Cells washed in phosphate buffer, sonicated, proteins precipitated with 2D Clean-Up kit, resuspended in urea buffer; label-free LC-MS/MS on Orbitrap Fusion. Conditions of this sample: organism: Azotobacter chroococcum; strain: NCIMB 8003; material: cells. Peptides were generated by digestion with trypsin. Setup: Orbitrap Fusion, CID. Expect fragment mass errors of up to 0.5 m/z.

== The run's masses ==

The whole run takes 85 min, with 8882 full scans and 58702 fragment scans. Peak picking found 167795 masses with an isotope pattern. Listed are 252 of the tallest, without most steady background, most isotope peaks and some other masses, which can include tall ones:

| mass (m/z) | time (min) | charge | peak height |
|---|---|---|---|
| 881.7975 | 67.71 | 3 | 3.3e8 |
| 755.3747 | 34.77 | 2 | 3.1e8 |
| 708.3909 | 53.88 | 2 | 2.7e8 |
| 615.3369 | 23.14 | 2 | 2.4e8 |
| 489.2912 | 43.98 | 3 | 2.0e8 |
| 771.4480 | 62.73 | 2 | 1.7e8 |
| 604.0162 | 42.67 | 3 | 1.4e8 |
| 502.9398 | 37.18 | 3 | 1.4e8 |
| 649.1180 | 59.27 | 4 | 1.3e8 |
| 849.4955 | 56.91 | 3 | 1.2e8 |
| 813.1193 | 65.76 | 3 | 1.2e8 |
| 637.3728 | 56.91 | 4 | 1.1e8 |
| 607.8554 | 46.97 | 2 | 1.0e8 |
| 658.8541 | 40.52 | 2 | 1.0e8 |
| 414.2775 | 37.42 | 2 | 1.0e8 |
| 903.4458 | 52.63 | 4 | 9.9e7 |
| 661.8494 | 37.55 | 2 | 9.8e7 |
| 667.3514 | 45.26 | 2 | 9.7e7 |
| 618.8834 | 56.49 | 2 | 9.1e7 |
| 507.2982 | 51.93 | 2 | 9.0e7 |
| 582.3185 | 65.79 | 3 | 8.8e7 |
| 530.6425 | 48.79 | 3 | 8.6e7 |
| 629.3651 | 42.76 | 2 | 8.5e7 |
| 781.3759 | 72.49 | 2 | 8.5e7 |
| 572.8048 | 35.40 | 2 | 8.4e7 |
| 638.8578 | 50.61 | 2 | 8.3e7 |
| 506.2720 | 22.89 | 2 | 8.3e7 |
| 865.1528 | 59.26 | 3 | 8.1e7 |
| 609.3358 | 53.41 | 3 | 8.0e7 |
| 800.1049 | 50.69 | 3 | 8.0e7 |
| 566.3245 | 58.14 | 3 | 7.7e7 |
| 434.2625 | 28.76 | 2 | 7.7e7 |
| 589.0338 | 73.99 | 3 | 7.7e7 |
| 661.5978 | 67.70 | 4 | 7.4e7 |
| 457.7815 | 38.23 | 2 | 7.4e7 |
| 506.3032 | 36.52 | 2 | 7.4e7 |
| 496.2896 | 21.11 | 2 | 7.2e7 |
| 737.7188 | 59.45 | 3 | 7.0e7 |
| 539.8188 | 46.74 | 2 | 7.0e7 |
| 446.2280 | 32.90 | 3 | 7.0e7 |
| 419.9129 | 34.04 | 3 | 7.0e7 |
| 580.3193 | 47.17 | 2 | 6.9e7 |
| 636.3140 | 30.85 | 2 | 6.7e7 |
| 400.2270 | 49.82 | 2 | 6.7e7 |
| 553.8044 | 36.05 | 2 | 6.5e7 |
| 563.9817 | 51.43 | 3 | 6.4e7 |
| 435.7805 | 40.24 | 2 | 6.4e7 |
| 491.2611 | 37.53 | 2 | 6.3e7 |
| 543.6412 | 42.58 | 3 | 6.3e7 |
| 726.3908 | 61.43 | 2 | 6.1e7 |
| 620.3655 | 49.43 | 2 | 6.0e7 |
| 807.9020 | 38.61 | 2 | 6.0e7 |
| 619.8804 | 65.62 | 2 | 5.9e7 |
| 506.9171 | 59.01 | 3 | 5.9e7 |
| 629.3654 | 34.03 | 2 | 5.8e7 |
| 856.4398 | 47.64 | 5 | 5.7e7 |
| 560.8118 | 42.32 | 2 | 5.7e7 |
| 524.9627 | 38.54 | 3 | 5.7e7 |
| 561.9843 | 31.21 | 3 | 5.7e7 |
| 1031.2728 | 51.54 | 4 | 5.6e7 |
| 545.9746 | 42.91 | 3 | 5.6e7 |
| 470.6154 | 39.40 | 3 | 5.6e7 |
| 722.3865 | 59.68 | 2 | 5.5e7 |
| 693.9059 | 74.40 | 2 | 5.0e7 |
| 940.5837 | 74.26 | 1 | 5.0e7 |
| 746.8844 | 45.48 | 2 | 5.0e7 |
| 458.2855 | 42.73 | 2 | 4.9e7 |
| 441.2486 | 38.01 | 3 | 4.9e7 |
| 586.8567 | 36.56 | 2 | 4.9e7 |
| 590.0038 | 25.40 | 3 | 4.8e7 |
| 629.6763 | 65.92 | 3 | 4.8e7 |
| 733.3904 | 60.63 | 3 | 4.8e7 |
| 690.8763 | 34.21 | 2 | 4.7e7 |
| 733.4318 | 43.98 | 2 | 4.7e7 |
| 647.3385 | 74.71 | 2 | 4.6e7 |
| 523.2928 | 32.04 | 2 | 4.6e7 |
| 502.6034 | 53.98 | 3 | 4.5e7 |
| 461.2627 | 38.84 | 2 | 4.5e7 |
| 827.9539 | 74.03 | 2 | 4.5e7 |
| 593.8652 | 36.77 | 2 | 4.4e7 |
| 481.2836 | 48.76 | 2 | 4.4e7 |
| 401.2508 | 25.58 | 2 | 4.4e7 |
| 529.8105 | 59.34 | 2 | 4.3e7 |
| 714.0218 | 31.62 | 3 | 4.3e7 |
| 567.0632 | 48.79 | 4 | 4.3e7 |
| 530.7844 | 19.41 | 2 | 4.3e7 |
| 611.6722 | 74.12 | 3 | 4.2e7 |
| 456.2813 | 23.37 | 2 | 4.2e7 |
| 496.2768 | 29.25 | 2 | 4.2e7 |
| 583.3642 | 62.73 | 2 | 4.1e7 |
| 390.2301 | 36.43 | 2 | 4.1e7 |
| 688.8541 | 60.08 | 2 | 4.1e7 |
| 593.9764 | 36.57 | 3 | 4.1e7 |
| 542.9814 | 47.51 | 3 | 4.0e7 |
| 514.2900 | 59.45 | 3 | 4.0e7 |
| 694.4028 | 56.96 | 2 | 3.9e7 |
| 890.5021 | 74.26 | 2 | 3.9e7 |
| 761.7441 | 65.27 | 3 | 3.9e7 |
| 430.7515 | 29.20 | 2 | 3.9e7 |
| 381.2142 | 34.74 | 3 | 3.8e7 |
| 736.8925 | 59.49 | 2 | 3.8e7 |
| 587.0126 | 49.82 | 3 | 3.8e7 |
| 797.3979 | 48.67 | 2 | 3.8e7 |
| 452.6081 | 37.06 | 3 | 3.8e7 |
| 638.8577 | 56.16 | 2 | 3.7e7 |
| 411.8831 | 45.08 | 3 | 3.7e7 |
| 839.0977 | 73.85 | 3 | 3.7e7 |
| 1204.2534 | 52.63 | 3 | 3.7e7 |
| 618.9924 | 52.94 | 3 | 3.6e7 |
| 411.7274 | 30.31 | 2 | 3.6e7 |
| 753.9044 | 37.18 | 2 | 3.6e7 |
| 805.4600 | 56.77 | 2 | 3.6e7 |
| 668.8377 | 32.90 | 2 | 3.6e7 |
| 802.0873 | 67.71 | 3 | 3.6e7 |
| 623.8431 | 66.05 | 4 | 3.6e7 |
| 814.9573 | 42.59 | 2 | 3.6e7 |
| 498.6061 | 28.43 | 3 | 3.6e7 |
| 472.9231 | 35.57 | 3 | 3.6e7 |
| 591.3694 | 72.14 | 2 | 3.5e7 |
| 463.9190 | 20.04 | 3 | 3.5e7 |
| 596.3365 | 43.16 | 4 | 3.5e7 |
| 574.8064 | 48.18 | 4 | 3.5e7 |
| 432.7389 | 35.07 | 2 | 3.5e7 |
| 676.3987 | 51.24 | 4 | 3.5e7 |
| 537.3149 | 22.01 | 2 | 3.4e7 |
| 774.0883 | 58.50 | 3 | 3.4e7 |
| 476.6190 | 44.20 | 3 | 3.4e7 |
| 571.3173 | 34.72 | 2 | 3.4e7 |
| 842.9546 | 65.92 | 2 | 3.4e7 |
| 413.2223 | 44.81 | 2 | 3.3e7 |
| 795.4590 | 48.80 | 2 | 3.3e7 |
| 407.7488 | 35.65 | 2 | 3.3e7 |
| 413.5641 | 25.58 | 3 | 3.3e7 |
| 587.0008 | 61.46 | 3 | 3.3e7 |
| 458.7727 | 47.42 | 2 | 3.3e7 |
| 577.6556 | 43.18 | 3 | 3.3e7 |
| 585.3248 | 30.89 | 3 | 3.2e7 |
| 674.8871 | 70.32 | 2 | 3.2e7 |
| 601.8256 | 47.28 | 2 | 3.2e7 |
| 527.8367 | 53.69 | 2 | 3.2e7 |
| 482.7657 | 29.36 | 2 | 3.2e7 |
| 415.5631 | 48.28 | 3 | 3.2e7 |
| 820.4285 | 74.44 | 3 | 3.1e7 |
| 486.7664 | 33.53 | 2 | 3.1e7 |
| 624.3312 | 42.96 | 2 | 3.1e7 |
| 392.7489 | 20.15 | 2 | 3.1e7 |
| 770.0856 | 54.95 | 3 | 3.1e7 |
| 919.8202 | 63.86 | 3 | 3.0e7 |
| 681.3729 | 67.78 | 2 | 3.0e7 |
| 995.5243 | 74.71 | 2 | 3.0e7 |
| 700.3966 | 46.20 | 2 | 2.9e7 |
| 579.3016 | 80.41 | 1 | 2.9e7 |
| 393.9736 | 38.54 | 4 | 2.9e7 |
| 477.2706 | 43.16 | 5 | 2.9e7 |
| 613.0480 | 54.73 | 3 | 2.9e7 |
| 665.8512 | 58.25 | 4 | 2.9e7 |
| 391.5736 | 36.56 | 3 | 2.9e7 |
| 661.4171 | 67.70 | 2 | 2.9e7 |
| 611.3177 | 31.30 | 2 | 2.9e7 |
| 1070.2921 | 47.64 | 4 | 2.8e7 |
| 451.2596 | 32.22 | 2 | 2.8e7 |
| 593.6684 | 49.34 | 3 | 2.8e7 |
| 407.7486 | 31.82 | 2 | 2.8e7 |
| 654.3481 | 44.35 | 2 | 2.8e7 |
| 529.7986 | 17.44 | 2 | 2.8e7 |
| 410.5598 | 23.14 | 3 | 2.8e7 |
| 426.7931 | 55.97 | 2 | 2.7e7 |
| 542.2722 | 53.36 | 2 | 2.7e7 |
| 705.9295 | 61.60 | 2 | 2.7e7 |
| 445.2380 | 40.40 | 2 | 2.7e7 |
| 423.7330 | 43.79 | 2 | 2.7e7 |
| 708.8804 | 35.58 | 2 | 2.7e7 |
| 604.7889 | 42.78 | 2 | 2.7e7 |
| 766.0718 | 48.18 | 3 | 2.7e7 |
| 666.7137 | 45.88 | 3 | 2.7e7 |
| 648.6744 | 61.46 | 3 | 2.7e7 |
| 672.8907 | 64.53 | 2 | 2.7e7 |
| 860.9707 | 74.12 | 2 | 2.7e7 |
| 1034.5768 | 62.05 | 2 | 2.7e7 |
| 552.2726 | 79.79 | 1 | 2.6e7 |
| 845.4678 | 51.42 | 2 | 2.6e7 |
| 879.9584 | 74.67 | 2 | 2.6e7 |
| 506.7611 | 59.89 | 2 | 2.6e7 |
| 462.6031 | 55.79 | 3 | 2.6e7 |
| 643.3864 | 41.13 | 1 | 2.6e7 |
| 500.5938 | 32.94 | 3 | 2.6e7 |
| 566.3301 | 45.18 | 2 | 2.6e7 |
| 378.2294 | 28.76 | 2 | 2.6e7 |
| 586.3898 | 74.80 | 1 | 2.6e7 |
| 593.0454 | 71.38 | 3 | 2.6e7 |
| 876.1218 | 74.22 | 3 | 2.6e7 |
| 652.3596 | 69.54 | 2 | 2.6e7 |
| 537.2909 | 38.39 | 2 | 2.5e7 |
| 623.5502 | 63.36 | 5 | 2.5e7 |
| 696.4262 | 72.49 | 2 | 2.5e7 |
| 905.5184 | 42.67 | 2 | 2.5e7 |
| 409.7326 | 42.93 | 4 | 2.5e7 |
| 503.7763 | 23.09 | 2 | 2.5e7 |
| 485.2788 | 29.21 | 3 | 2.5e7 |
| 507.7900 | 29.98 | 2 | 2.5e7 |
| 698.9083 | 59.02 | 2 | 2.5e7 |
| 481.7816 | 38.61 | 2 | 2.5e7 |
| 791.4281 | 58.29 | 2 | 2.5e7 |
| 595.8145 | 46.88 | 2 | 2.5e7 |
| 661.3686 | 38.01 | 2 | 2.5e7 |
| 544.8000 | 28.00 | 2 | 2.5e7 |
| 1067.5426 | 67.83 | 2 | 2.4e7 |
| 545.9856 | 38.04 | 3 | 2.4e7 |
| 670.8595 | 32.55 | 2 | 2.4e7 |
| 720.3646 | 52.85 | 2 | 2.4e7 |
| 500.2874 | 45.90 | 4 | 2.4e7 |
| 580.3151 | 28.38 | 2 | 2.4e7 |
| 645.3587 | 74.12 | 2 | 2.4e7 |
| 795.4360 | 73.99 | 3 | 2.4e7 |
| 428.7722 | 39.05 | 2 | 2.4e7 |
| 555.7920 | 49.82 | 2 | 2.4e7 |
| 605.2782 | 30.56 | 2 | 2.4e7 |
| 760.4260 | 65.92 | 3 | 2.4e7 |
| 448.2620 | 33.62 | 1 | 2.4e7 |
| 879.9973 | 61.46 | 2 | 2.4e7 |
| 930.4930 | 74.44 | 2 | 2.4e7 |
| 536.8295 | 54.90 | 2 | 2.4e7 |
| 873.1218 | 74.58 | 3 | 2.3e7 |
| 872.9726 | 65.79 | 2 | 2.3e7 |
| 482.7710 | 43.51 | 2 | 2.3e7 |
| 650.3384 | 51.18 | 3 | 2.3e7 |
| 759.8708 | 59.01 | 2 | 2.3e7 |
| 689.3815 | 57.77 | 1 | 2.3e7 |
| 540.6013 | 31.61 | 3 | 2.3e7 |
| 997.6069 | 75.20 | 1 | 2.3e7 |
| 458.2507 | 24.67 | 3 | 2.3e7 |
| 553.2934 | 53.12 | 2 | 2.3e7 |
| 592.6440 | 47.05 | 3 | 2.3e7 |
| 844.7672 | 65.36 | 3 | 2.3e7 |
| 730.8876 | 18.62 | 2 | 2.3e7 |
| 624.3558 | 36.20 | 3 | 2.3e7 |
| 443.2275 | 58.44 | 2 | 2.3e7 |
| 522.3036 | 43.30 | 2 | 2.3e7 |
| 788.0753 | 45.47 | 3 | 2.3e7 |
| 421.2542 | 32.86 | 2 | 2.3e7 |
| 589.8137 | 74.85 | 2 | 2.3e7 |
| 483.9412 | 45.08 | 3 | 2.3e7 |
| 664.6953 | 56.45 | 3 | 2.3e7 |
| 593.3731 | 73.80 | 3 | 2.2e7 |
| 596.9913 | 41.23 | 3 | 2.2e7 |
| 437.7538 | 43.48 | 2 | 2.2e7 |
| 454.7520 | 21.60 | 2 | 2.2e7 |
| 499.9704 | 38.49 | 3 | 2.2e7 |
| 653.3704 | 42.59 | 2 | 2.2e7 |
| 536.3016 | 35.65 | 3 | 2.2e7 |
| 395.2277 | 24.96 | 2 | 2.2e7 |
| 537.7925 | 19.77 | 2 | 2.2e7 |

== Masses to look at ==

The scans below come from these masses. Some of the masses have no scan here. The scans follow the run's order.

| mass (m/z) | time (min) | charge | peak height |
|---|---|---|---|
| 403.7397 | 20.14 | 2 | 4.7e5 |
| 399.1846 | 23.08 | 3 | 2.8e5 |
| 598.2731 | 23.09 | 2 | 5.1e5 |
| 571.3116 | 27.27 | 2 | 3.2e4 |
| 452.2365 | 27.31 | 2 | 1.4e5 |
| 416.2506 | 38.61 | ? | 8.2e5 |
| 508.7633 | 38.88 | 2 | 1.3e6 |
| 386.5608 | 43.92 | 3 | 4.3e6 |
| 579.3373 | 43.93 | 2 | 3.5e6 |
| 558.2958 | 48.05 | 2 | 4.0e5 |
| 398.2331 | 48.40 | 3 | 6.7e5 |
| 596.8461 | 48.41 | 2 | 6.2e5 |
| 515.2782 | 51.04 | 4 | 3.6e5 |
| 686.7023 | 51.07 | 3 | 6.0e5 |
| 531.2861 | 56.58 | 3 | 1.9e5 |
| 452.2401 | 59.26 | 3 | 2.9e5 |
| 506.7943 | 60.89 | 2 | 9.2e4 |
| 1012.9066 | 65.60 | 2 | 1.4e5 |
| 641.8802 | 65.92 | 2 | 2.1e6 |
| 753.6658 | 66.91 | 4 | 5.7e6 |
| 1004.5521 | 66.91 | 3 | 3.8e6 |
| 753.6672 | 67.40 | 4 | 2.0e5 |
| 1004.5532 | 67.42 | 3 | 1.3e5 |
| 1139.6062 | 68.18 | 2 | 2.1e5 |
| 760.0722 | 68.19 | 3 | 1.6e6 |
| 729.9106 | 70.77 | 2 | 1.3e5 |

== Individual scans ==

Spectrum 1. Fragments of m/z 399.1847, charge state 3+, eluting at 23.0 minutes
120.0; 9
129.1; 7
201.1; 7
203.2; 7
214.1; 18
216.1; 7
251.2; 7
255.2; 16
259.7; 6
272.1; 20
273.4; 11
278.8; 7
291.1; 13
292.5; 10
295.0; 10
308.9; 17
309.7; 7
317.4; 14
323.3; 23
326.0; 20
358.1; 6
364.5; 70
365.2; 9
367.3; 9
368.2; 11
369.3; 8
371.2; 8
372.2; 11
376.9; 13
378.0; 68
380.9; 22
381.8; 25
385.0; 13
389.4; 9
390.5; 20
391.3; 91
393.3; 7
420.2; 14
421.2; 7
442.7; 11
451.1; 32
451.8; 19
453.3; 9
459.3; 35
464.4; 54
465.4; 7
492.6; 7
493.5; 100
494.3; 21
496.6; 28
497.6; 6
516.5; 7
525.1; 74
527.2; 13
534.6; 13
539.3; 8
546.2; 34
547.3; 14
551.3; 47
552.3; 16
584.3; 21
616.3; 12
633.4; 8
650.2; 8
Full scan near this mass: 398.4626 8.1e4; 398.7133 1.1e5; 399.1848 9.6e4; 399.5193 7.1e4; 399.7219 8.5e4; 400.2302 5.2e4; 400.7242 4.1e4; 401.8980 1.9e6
Putative peptide: FM(ox)NHVMESGK [99%]
Explained peaks: [(525.1, "y9 2+ or b9 2+"), (551.3, "y5"), (546.2, "b4"), (451.1, "y8 2+"), (496.6, "b8 2+"), (323.3, "b5 2+"), (326.0, "y6 2+"), (552.3, "y5 M+1"), (420.2, "y4"), (547.3, "b4 M+1"), (291.1, "y3"), (295.0, "b2"), (453.3, "b7 2+"), (120.0, "F immonium"), (650.2, "y6"), (129.1, "y1-H2O"), (393.3, "precursor-H2O 3+")]

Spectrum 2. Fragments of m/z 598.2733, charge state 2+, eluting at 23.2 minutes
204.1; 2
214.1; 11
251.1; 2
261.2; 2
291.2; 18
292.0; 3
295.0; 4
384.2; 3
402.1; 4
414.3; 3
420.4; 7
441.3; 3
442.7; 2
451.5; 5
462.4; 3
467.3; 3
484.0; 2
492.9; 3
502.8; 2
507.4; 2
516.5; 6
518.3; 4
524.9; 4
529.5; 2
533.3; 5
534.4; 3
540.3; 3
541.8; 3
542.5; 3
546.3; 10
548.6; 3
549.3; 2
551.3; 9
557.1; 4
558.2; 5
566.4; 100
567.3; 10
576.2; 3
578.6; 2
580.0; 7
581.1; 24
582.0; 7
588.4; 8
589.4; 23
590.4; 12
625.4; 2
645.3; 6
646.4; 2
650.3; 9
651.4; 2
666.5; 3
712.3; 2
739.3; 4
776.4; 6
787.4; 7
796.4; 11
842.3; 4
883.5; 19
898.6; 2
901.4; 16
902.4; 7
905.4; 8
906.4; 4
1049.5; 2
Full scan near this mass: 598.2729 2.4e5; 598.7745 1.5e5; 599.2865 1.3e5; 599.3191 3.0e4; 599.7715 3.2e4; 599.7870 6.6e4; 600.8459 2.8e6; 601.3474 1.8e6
The same neutral mass as scan 1, at another charge and at about the same time. Shared peaks include that scan's b2, b4, y3, y4, y5 and y6.
Putative peptide: FM(ox)NHVMESGK [99%]
Explained peaks: [(589.4, "precursor-H2O 2+"), (883.5, "y8-H2O"), (291.2, "y3"), (901.4, "y8"), (546.3, "b4"), (551.3, "y5"), (650.3, "y6"), (905.4, "b7"), (787.4, "y7"), (420.4, "y4"), (902.4, "y8 M+1"), (645.3, "b5"), (776.4, "b6"), (533.3, "y5-H2O"), (906.4, "b7 M+1"), (402.1, "y4-H2O"), (518.3, "a4"), (295.0, "b2"), (204.1, "y2"), (1049.5, "b9"), (651.4, "y6 M+1"), (646.4, "b5 M+1")]

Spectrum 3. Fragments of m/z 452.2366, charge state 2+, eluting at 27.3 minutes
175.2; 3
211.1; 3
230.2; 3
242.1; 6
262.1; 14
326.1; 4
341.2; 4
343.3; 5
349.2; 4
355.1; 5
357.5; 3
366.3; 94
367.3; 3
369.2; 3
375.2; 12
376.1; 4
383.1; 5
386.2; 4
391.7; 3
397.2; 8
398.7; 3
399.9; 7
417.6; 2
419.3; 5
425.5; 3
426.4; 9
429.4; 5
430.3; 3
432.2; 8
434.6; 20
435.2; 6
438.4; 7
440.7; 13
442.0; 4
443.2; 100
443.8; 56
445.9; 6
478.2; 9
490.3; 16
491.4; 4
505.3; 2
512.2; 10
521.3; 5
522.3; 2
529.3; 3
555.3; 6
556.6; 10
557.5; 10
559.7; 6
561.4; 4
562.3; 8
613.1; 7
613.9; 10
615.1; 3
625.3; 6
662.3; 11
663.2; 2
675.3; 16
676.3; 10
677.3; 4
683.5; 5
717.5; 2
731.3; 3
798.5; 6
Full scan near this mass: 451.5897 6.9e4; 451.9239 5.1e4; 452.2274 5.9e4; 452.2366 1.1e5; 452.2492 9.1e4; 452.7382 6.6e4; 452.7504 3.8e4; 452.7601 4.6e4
Putative peptide: QVDADLSR [95%]
Explained peaks: [(443.2, "precursor-H2O 2+"), (490.3, "y4"), (262.1, "y2"), (375.2, "y3"), (512.2, "b5-NH3"), (625.3, "b6-NH3"), (343.3, "b3"), (376.1, "y3 M+1"), (491.4, "y4 M+1"), (561.4, "y5"), (326.1, "b3-NH3"), (211.1, "b2-NH3"), (529.3, "b5"), (175.2, "y1")]

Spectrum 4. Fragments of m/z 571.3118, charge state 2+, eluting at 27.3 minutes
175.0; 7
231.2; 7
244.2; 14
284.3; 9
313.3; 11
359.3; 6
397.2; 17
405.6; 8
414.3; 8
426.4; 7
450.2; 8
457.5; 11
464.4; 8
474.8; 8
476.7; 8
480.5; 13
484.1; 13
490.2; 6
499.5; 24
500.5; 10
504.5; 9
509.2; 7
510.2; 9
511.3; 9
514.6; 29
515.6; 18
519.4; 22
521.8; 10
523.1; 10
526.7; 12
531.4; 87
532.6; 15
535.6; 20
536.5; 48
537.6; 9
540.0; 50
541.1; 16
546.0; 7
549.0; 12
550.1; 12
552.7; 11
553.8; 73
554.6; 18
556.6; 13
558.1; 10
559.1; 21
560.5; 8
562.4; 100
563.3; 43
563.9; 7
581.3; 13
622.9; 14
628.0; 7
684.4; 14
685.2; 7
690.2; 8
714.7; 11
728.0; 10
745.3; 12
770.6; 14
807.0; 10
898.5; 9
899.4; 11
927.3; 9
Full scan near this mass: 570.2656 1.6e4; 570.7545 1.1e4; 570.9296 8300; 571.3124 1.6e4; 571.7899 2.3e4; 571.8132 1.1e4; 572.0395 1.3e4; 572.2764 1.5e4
Putative peptide: LTQAFAHEPK [60%]
Explained peaks: [(562.4, "precursor-H2O 2+"), (397.2, "b4-NH3"), (244.2, "y2"), (581.3, "y5"), (927.3, "y8"), (510.2, "y4"), (898.5, "b8"), (414.3, "b4"), (464.4, "y8 2+")]

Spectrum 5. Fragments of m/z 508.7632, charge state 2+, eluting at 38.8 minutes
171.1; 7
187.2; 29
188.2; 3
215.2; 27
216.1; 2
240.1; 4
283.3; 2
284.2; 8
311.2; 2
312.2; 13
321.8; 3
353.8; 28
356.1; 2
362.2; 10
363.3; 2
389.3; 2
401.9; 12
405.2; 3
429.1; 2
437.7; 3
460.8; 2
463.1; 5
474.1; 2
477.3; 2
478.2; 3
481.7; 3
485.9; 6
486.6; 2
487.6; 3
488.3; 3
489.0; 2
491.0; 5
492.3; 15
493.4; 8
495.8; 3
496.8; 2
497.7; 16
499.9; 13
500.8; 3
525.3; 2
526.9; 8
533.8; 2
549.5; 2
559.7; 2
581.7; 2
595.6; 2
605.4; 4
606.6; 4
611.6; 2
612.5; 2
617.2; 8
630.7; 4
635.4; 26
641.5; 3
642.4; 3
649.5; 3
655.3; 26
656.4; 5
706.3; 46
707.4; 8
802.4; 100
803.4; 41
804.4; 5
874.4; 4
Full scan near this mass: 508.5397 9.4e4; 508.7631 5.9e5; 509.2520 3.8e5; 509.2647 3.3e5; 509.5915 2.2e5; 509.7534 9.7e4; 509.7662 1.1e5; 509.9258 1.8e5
Putative peptide: TIFYSTER [95%]
Explained peaks: [(802.4, "y6"), (803.4, "y6 M+1"), (187.2, "a2"), (215.2, "b2"), (655.3, "y5"), (492.3, "y4"), (499.9, "precursor-H2O 2+"), (401.9, "y6 2+"), (362.2, "b3"), (656.4, "y5 M+1"), (405.2, "y3"), (363.3, "b3 M+1"), (525.3, "b4")]

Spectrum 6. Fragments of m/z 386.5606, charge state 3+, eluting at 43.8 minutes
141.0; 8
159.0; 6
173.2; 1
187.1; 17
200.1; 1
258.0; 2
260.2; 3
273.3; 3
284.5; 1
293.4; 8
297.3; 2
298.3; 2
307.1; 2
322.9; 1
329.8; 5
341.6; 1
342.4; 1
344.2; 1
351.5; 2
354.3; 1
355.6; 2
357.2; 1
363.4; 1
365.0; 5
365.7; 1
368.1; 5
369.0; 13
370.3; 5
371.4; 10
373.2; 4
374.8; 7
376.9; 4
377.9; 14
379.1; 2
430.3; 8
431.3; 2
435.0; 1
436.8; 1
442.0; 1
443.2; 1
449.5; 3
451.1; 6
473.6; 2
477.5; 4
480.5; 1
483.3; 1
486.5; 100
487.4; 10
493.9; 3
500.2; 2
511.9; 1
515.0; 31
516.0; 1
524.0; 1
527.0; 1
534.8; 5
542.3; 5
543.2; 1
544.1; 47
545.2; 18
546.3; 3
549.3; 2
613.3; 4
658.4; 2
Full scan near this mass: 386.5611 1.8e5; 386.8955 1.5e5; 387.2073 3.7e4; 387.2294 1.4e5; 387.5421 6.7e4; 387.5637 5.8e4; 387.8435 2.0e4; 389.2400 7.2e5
Putative peptide: ADAKGGLDGLLK [99%]
Explained peaks: [(486.5, "y10 2+"), (544.1, "y11 2+"), (187.1, "b2 or y3 2+"), (377.9, "y8-H2O 2+"), (430.3, "y4"), (159.0, "a2"), (368.1, "b4-H2O"), (329.8, "y6 2+"), (613.3, "b7"), (373.2, "y3"), (260.2, "y2"), (258.0, "b3"), (431.3, "y4 M+1")]

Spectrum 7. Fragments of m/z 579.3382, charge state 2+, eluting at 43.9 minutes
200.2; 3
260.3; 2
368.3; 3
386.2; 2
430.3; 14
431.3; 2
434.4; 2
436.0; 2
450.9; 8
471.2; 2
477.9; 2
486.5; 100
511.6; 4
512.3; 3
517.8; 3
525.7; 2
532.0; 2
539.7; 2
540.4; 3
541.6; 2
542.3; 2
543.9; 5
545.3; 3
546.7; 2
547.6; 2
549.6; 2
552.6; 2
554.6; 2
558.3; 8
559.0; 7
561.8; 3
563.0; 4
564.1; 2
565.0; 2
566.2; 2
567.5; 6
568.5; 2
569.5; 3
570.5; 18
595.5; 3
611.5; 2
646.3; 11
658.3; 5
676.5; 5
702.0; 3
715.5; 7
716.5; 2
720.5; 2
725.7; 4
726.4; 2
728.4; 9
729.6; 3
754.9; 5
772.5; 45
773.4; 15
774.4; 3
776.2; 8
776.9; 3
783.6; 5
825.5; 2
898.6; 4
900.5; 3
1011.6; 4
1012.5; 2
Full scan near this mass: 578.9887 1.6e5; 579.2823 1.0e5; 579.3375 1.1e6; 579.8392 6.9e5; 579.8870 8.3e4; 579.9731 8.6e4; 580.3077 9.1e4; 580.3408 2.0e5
The same neutral mass as scan 6, at another charge and at about the same time. The peaks in common include that scan's y2, y4, y10 2+ and y11 2+.
Putative peptide: ADAKGGLDGLLK [99%]
Explained peaks: [(486.5, "y10 2+"), (772.5, "y8"), (570.5, "precursor-H2O 2+"), (773.4, "y8 M+1"), (430.3, "y4"), (728.4, "b8"), (450.9, "y9 2+"), (715.5, "y7"), (543.9, "y11 2+"), (1011.6, "b11"), (898.6, "b10"), (900.5, "y9"), (545.3, "y5"), (595.5, "b7-H2O"), (368.3, "b4-H2O"), (729.6, "b8 M+1"), (260.3, "y2"), (1012.5, "b11 M+1"), (716.5, "y7 M+1"), (431.3, "y4 M+1")]

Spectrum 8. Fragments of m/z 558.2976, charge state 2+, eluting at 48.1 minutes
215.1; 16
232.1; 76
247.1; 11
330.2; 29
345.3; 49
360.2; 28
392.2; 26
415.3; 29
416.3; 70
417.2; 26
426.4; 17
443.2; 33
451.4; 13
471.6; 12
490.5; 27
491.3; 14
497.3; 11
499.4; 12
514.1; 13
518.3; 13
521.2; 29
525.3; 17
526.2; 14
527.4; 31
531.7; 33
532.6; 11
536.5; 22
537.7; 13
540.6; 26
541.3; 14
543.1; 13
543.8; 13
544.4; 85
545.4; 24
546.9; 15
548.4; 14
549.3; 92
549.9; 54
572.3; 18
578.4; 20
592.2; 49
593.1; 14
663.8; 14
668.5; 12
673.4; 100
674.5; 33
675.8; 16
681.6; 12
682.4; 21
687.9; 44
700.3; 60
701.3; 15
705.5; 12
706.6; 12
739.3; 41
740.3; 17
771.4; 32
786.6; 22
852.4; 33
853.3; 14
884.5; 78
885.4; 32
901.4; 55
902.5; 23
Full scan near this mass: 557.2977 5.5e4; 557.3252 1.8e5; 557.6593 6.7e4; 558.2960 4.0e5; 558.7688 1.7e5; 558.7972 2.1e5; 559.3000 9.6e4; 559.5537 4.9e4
Putative peptide: VDDLEQAIGR [99%]
Explained peaks: [(673.4, "y6"), (549.3, "precursor-H2O 2+"), (544.4, "y5"), (884.5, "b8"), (232.1, "y2"), (416.3, "y4"), (700.3, "b6"), (901.4, "y8"), (345.3, "y3"), (443.2, "b4"), (674.5, "y6 M+1"), (771.4, "b7"), (885.4, "b8 M+1"), (415.3, "a4"), (330.2, "b3"), (417.2, "y4 M+1"), (545.4, "y5 M+1"), (902.5, "y8 M+1"), (786.6, "y7"), (572.3, "b5"), (215.1, "b2"), (701.3, "b6 M+1"), (451.4, "y8 2+")]

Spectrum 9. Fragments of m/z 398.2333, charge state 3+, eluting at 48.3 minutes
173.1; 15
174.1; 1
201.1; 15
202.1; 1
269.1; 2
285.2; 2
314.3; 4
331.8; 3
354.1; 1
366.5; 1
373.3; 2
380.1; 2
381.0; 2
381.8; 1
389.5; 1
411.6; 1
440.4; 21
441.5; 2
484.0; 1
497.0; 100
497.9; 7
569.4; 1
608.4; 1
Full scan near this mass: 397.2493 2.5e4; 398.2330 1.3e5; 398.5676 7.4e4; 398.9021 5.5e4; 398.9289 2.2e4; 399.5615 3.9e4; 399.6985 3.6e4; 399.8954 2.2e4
Putative peptide: SLIGDSGFLKR [90%]
Explained peaks: [(497.0, "y9 2+"), (440.4, "y8 2+"), (173.1, "a2"), (201.1, "b2"), (314.3, "b3"), (331.8, "y9 3+"), (380.1, "b8-H2O 2+")]

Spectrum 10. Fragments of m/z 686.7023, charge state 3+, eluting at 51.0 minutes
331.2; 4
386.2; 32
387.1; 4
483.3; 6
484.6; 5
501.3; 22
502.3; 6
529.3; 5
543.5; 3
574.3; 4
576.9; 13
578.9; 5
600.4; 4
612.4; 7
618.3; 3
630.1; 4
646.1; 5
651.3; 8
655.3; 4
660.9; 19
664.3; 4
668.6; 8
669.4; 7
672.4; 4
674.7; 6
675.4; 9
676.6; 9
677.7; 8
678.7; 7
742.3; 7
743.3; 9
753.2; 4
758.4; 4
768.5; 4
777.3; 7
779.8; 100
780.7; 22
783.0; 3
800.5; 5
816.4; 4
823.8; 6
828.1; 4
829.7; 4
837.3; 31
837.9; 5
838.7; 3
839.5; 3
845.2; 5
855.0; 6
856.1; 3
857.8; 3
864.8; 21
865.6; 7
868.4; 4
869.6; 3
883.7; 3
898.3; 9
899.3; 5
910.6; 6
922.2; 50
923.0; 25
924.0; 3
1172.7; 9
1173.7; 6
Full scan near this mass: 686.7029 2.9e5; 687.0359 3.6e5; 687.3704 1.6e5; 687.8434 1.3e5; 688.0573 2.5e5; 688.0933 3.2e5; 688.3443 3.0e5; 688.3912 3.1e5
Putative peptide: SKDGIPAVVERIEYDPNR [99%]
Explained peaks: [(779.8, "y13 2+ or b14 2+"), (922.2, "y16 2+"), (386.2, "y3"), (837.3, "b15 2+"), (501.3, "y4 or b5"), (864.8, "y15 2+"), (576.9, "b11 2+ or y15 3+"), (331.2, "b3"), (387.1, "y3 M+1"), (664.3, "y5"), (768.5, "b8")]

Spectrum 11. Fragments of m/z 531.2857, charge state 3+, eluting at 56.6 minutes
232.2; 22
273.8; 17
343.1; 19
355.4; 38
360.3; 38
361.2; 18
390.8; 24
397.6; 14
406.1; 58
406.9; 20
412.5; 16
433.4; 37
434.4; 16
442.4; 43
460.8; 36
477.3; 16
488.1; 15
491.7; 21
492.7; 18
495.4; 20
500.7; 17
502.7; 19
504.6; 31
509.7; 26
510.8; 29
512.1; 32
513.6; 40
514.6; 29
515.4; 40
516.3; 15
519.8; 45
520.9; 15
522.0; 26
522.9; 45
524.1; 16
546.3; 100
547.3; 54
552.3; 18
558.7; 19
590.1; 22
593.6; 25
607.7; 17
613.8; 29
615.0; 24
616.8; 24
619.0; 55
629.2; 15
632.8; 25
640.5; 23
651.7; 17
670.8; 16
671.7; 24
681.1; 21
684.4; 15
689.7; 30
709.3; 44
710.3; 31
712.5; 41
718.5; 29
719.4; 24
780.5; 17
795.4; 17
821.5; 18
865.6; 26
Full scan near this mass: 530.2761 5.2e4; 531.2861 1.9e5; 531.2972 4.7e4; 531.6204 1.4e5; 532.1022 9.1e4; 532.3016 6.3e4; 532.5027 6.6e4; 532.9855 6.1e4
Putative peptide: ELKQALEAYWQGR [99%]
Explained peaks: [(546.3, "y4"), (709.3, "y5"), (442.4, "b8 2+"), (355.4, "y5 2+"), (360.3, "y3"), (512.1, "y8 2+"), (616.8, "b10 2+"), (390.8, "y6 2+"), (232.2, "y2"), (681.1, "b11 2+"), (343.1, "y3-NH3 or a3"), (552.3, "b5-H2O"), (780.5, "y6")]

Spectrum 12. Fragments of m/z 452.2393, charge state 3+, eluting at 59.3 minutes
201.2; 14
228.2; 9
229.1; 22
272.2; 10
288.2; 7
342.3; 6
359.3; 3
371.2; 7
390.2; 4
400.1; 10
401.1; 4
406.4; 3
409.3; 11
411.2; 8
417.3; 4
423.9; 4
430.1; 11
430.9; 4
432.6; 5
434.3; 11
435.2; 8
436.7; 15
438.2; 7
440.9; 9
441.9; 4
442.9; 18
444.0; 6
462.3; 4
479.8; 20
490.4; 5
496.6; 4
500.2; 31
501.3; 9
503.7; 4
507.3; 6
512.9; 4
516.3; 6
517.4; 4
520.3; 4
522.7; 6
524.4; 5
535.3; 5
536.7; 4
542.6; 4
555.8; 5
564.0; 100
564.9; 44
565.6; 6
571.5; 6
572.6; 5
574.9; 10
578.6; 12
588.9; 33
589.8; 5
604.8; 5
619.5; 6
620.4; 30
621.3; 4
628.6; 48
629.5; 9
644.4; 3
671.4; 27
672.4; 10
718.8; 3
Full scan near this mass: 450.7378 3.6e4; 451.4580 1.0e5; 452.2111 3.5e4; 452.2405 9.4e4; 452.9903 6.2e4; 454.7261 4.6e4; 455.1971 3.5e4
Putative peptide: VELDVKFDFDK [85%]
Explained peaks: [(564.0, "y9 2+"), (628.6, "y10 2+"), (671.4, "y5"), (229.1, "b2"), (201.2, "a2"), (409.3, "y3"), (672.4, "y5 M+1"), (400.1, "y6 2+"), (440.9, "y7-H2O 2+"), (342.3, "b3"), (524.4, "y4")]

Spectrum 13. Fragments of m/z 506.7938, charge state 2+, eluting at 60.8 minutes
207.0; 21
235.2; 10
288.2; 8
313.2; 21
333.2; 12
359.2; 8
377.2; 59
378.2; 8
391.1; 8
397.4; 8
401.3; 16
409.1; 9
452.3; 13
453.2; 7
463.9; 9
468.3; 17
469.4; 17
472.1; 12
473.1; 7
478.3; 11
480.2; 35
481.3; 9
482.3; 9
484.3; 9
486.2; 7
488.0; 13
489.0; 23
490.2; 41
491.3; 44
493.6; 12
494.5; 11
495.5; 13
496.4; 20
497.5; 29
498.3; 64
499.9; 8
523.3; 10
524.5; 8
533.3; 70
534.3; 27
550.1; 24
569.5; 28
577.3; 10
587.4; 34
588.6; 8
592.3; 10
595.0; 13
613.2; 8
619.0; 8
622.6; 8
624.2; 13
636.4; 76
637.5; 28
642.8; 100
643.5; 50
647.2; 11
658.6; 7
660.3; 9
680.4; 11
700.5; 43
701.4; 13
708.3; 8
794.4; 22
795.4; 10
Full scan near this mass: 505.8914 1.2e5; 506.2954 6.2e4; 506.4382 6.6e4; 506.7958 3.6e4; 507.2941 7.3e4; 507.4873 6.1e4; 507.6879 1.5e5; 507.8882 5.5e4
Putative peptide: ALQPLLQET [85%]
Explained peaks: [(636.4, "b6"), (377.2, "y3"), (700.5, "y6"), (490.2, "y4"), (637.5, "b6 M+1"), (313.2, "b3"), (701.4, "y6 M+1"), (523.3, "b5"), (359.2, "y3-H2O"), (378.2, "y3 M+1")]

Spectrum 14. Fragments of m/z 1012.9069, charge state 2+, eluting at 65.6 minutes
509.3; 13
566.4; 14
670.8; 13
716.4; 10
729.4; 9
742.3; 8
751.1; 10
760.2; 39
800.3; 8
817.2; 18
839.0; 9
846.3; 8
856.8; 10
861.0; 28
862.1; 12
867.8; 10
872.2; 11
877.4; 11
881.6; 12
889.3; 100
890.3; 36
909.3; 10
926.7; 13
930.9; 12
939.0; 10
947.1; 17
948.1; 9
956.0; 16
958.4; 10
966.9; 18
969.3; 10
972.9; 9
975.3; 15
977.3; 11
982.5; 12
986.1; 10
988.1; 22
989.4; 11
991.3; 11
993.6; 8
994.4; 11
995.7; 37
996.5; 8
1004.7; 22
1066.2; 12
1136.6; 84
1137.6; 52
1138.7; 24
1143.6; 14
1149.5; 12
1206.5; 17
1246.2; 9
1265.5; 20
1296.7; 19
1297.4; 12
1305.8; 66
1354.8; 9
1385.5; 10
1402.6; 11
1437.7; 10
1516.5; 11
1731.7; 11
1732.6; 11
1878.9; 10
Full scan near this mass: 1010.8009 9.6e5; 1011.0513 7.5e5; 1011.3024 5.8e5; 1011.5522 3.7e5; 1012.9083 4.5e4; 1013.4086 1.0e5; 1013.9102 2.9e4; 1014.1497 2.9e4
Putative peptide: no confident match

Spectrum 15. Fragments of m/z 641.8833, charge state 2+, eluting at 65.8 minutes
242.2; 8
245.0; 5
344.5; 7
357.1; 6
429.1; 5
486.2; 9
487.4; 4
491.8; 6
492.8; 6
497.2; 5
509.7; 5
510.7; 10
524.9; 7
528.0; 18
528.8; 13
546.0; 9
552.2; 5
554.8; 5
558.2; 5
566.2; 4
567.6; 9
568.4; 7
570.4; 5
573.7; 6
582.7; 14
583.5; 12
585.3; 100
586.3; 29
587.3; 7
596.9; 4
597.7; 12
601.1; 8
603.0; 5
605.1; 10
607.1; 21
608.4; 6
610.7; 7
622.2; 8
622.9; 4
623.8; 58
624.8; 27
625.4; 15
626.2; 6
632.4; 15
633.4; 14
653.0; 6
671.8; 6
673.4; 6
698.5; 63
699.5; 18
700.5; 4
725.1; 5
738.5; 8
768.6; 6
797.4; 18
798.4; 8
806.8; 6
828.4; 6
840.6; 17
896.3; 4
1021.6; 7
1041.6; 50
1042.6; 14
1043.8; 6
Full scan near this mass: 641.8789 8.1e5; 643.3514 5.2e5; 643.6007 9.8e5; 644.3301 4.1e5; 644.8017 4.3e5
Putative peptide: LQDEVIPLLSR [55%]
Explained peaks: [(585.3, "y5 or b5"), (698.5, "y6"), (1041.6, "y9"), (699.5, "y6 M+1"), (797.4, "y7"), (1042.6, "y9 M+1"), (486.2, "b4"), (242.2, "b2"), (798.4, "y7 M+1"), (1021.6, "b9"), (357.1, "b3"), (245.0, "y2-NH3")]

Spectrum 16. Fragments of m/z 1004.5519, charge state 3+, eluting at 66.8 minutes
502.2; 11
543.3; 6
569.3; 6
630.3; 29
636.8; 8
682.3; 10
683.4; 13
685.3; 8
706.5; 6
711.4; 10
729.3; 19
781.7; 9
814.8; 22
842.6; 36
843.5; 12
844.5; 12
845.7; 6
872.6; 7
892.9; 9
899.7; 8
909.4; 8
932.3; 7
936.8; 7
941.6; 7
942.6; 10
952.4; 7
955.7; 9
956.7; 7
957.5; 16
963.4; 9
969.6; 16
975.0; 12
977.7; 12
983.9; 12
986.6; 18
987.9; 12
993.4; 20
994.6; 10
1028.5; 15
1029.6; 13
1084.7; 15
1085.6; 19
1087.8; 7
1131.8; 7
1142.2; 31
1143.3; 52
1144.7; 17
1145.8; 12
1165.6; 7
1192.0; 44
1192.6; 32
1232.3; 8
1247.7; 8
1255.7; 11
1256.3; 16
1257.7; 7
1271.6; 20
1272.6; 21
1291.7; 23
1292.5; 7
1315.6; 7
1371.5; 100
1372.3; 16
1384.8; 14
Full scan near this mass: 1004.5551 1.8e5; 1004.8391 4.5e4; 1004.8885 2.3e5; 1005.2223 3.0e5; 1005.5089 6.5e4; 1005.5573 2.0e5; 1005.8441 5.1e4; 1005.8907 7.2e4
Putative peptide: TSELAKVDGDVVTLQALKDADLVNQNVR [99%]
Explained peaks: [(1192.0, "y22 2+ or b23 2+"), (842.6, "y7"), (1142.2, "y21 2+ or b22 2+"), (630.3, "y5 or b6"), (1271.6, "y11"), (729.3, "y6 or b7"), (1085.6, "b21 2+"), (957.5, "y8"), (1028.5, "y9"), (1084.7, "y20 2+"), (1384.8, "y12"), (844.5, "b8"), (843.5, "y7 M+1"), (1255.7, "y23 2+"), (502.2, "b5"), (711.4, "b7-H2O or y6-H2O"), (899.7, "y16 2+"), (1315.6, "b13")]

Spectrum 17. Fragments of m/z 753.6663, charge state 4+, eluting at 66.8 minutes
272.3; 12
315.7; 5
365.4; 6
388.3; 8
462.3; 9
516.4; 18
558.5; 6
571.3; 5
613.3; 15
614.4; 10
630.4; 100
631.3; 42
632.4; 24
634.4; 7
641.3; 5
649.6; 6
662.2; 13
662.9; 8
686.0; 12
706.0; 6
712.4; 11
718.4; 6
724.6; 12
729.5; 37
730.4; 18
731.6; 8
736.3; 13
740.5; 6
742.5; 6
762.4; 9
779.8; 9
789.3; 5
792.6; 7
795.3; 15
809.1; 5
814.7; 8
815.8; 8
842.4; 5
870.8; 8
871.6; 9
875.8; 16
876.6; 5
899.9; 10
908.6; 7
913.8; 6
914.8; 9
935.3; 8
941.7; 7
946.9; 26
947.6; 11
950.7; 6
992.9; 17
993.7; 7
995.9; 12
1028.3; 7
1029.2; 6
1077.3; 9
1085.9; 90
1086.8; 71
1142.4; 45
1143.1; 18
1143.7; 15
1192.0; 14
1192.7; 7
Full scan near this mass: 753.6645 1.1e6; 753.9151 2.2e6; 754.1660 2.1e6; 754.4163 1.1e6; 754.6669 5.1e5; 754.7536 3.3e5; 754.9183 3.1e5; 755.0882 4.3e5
Same neutral mass as scan 16, in a different charge state and at about the same time. Recurring here: scan 16's b21 2+, y7 and y16 2+.
Putative peptide: TSELAKVDGDVVTLQALKDADLVNQNVR [99%]
Explained peaks: [(630.4, "y5 or b6"), (1085.9, "b21 2+"), (1142.4, "y21 2+ or b22 2+"), (729.5, "y6 or b7"), (516.4, "y4"), (992.9, "b19 2+"), (875.8, "b25 3+"), (1143.7, "y10"), (613.3, "b6-NH3 or y5-NH3"), (1192.0, "y22 2+ or b23 2+"), (662.2, "b19 3+"), (686.0, "b20 3+"), (712.4, "b7-NH3 or y6-NH3"), (899.9, "y16 2+"), (388.3, "y3"), (814.7, "b16 2+"), (935.3, "b18 2+"), (1028.3, "b20 2+"), (792.6, "y14 2+"), (706.0, "b14-H2O 2+"), (558.5, "b11 2+"), (842.4, "y7")]

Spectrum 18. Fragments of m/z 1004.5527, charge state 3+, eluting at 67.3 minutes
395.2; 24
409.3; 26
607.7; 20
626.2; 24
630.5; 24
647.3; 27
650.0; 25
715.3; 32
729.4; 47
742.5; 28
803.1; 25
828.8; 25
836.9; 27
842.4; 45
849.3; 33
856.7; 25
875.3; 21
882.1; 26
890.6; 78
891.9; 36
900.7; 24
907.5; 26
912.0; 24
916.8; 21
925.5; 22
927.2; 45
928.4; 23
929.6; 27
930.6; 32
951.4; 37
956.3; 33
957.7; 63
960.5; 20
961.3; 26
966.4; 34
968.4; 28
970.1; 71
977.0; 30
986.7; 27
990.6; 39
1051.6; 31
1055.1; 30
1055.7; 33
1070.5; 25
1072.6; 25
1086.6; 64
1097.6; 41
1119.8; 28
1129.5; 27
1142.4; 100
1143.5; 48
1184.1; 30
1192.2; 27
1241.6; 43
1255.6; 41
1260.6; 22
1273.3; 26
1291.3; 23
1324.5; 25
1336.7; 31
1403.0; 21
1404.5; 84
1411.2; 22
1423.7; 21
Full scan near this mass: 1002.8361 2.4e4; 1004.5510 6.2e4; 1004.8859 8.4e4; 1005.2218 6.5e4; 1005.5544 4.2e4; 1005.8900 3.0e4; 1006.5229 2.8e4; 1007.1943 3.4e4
Same precursor as scan 16. Shared peaks include scan 16's y7, y8 and y23 2+.
Putative peptide: TSELAKVDGDVVTLQALKDADLVNQNVR [90%]
Explained peaks: [(1142.4, "y21 2+ or b22 2+"), (957.7, "y8"), (729.4, "y6 or b7"), (842.4, "y7"), (1255.6, "y23 2+"), (849.3, "y15 2+"), (715.3, "b14 2+"), (630.5, "b6 or y5"), (1291.3, "y24 2+")]

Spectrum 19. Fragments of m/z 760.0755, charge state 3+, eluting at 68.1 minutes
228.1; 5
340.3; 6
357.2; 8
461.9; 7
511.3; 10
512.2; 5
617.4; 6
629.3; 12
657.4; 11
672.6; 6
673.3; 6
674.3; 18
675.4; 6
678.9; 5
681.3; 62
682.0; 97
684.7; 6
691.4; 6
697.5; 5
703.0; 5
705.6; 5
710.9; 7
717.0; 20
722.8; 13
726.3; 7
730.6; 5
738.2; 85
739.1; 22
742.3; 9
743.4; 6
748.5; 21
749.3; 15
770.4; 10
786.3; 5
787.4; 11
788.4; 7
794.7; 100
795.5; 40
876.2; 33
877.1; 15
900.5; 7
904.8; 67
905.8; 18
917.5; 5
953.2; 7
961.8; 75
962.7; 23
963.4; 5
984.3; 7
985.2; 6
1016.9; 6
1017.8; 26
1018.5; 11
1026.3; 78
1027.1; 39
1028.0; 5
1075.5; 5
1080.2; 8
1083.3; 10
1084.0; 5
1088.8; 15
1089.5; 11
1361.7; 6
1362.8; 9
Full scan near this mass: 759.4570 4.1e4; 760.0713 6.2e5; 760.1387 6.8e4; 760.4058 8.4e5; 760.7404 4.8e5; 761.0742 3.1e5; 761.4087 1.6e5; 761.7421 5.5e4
Putative peptide: LNENGYIIPGLGDAGDKVFGTK [99%]
Explained peaks: [(794.7, "y16 2+"), (738.2, "y15 2+"), (1026.3, "y20 2+"), (961.8, "y19 2+"), (904.8, "y18 2+"), (681.3, "y14 2+"), (876.2, "y17 2+"), (674.3, "b6-NH3"), (722.8, "y21 3+"), (787.4, "b7-NH3"), (511.3, "b5-NH3"), (1083.3, "y21 2+"), (357.2, "b3"), (900.5, "b8-NH3"), (788.4, "b7-NH3 M+1"), (461.9, "y9 2+"), (1361.7, "y14"), (673.3, "b6-H2O"), (691.4, "b6"), (675.4, "b6-NH3 M+1"), (917.5, "b8"), (228.1, "b2")]

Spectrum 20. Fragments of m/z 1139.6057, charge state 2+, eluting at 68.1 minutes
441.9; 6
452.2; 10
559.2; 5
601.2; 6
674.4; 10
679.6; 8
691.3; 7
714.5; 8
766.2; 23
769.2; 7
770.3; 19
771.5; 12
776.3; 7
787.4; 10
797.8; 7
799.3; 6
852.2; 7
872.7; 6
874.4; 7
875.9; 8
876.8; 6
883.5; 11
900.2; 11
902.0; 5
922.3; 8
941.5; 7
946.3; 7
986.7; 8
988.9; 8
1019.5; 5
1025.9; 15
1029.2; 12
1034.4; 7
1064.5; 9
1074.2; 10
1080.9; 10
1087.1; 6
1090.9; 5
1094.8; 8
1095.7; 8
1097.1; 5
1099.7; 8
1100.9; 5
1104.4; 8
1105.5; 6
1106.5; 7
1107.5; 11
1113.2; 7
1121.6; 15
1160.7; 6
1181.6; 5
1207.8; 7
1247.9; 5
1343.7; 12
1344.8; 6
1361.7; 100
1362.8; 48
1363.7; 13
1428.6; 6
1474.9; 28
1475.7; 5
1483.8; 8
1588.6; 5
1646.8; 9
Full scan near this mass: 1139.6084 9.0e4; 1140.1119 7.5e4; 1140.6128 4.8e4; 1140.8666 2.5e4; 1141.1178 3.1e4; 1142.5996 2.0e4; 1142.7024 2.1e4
Putative peptide: LNENGYIIPGLGDAGDKVFGTK [90%]
Explained peaks: [(1361.7, "y14"), (1362.8, "y14 M+1"), (1474.9, "y15"), (1343.7, "y14-H2O"), (674.4, "b6-NH3"), (787.4, "b7-NH3"), (1074.2, "y21-H2O 2+"), (452.2, "y4"), (679.6, "y6"), (1094.8, "y11"), (986.7, "a9"), (1207.8, "y12"), (691.3, "b6"), (1475.7, "y15 M+1")]

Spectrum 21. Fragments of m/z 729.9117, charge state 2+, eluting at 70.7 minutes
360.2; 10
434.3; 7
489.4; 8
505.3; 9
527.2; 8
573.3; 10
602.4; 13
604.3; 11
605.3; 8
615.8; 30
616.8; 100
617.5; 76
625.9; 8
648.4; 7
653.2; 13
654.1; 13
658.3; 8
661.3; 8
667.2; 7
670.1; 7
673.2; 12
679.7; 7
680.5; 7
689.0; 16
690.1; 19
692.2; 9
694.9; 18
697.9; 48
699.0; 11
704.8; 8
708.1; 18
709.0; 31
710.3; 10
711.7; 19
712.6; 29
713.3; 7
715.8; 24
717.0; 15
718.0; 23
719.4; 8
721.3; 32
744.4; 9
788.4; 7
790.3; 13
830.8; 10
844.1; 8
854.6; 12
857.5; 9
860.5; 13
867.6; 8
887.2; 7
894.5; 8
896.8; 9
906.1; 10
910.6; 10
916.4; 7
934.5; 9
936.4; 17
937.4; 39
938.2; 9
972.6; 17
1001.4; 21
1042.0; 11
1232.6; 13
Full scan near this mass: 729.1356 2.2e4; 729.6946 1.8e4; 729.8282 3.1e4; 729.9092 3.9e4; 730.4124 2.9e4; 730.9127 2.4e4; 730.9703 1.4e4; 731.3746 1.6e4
Putative peptide: LLPYVEAALEGGAR [99%]
Explained peaks: [(616.8, "y12 2+"), (721.3, "precursor-H2O 2+"), (972.6, "y10"), (602.4, "y6"), (1232.6, "y12"), (360.2, "y4"), (744.4, "y8"), (857.5, "b8"), (489.4, "y5")]

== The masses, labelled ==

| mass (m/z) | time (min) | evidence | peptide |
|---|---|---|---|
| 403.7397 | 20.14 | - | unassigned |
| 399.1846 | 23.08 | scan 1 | FM(ox)NHVMESGK |
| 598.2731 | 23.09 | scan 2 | FM(ox)NHVMESGK |
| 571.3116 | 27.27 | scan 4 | LTQAFAHEPK (uncertain) |
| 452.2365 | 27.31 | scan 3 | QVDADLSR |
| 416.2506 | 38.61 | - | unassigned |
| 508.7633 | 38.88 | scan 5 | TIFYSTER |
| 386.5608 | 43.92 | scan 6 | ADAKGGLDGLLK |
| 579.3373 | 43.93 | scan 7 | ADAKGGLDGLLK |
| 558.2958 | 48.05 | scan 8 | VDDLEQAIGR |
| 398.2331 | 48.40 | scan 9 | SLIGDSGFLKR |
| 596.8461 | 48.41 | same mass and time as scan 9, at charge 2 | SLIGDSGFLKR |
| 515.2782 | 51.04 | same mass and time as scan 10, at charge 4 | SKDGIPAVVERIEYDPNR |
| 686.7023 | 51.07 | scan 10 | SKDGIPAVVERIEYDPNR |
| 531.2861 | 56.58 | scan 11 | ELKQALEAYWQGR |
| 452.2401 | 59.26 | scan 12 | VELDVKFDFDK |
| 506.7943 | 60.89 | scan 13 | ALQPLLQET |
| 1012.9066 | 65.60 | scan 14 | unassigned |
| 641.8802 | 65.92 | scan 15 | LQDEVIPLLSR (uncertain) |
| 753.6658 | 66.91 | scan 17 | TSELAKVDGDVVTLQALKDADLVNQNVR |
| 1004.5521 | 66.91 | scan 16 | TSELAKVDGDVVTLQALKDADLVNQNVR |
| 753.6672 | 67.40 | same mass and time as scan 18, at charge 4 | TSELAKVDGDVVTLQALKDADLVNQNVR |
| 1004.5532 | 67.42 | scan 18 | TSELAKVDGDVVTLQALKDADLVNQNVR |
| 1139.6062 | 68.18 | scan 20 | LNENGYIIPGLGDAGDKVFGTK |
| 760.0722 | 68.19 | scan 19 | LNENGYIIPGLGDAGDKVFGTK |
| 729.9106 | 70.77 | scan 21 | LLPYVEAALEGGAR |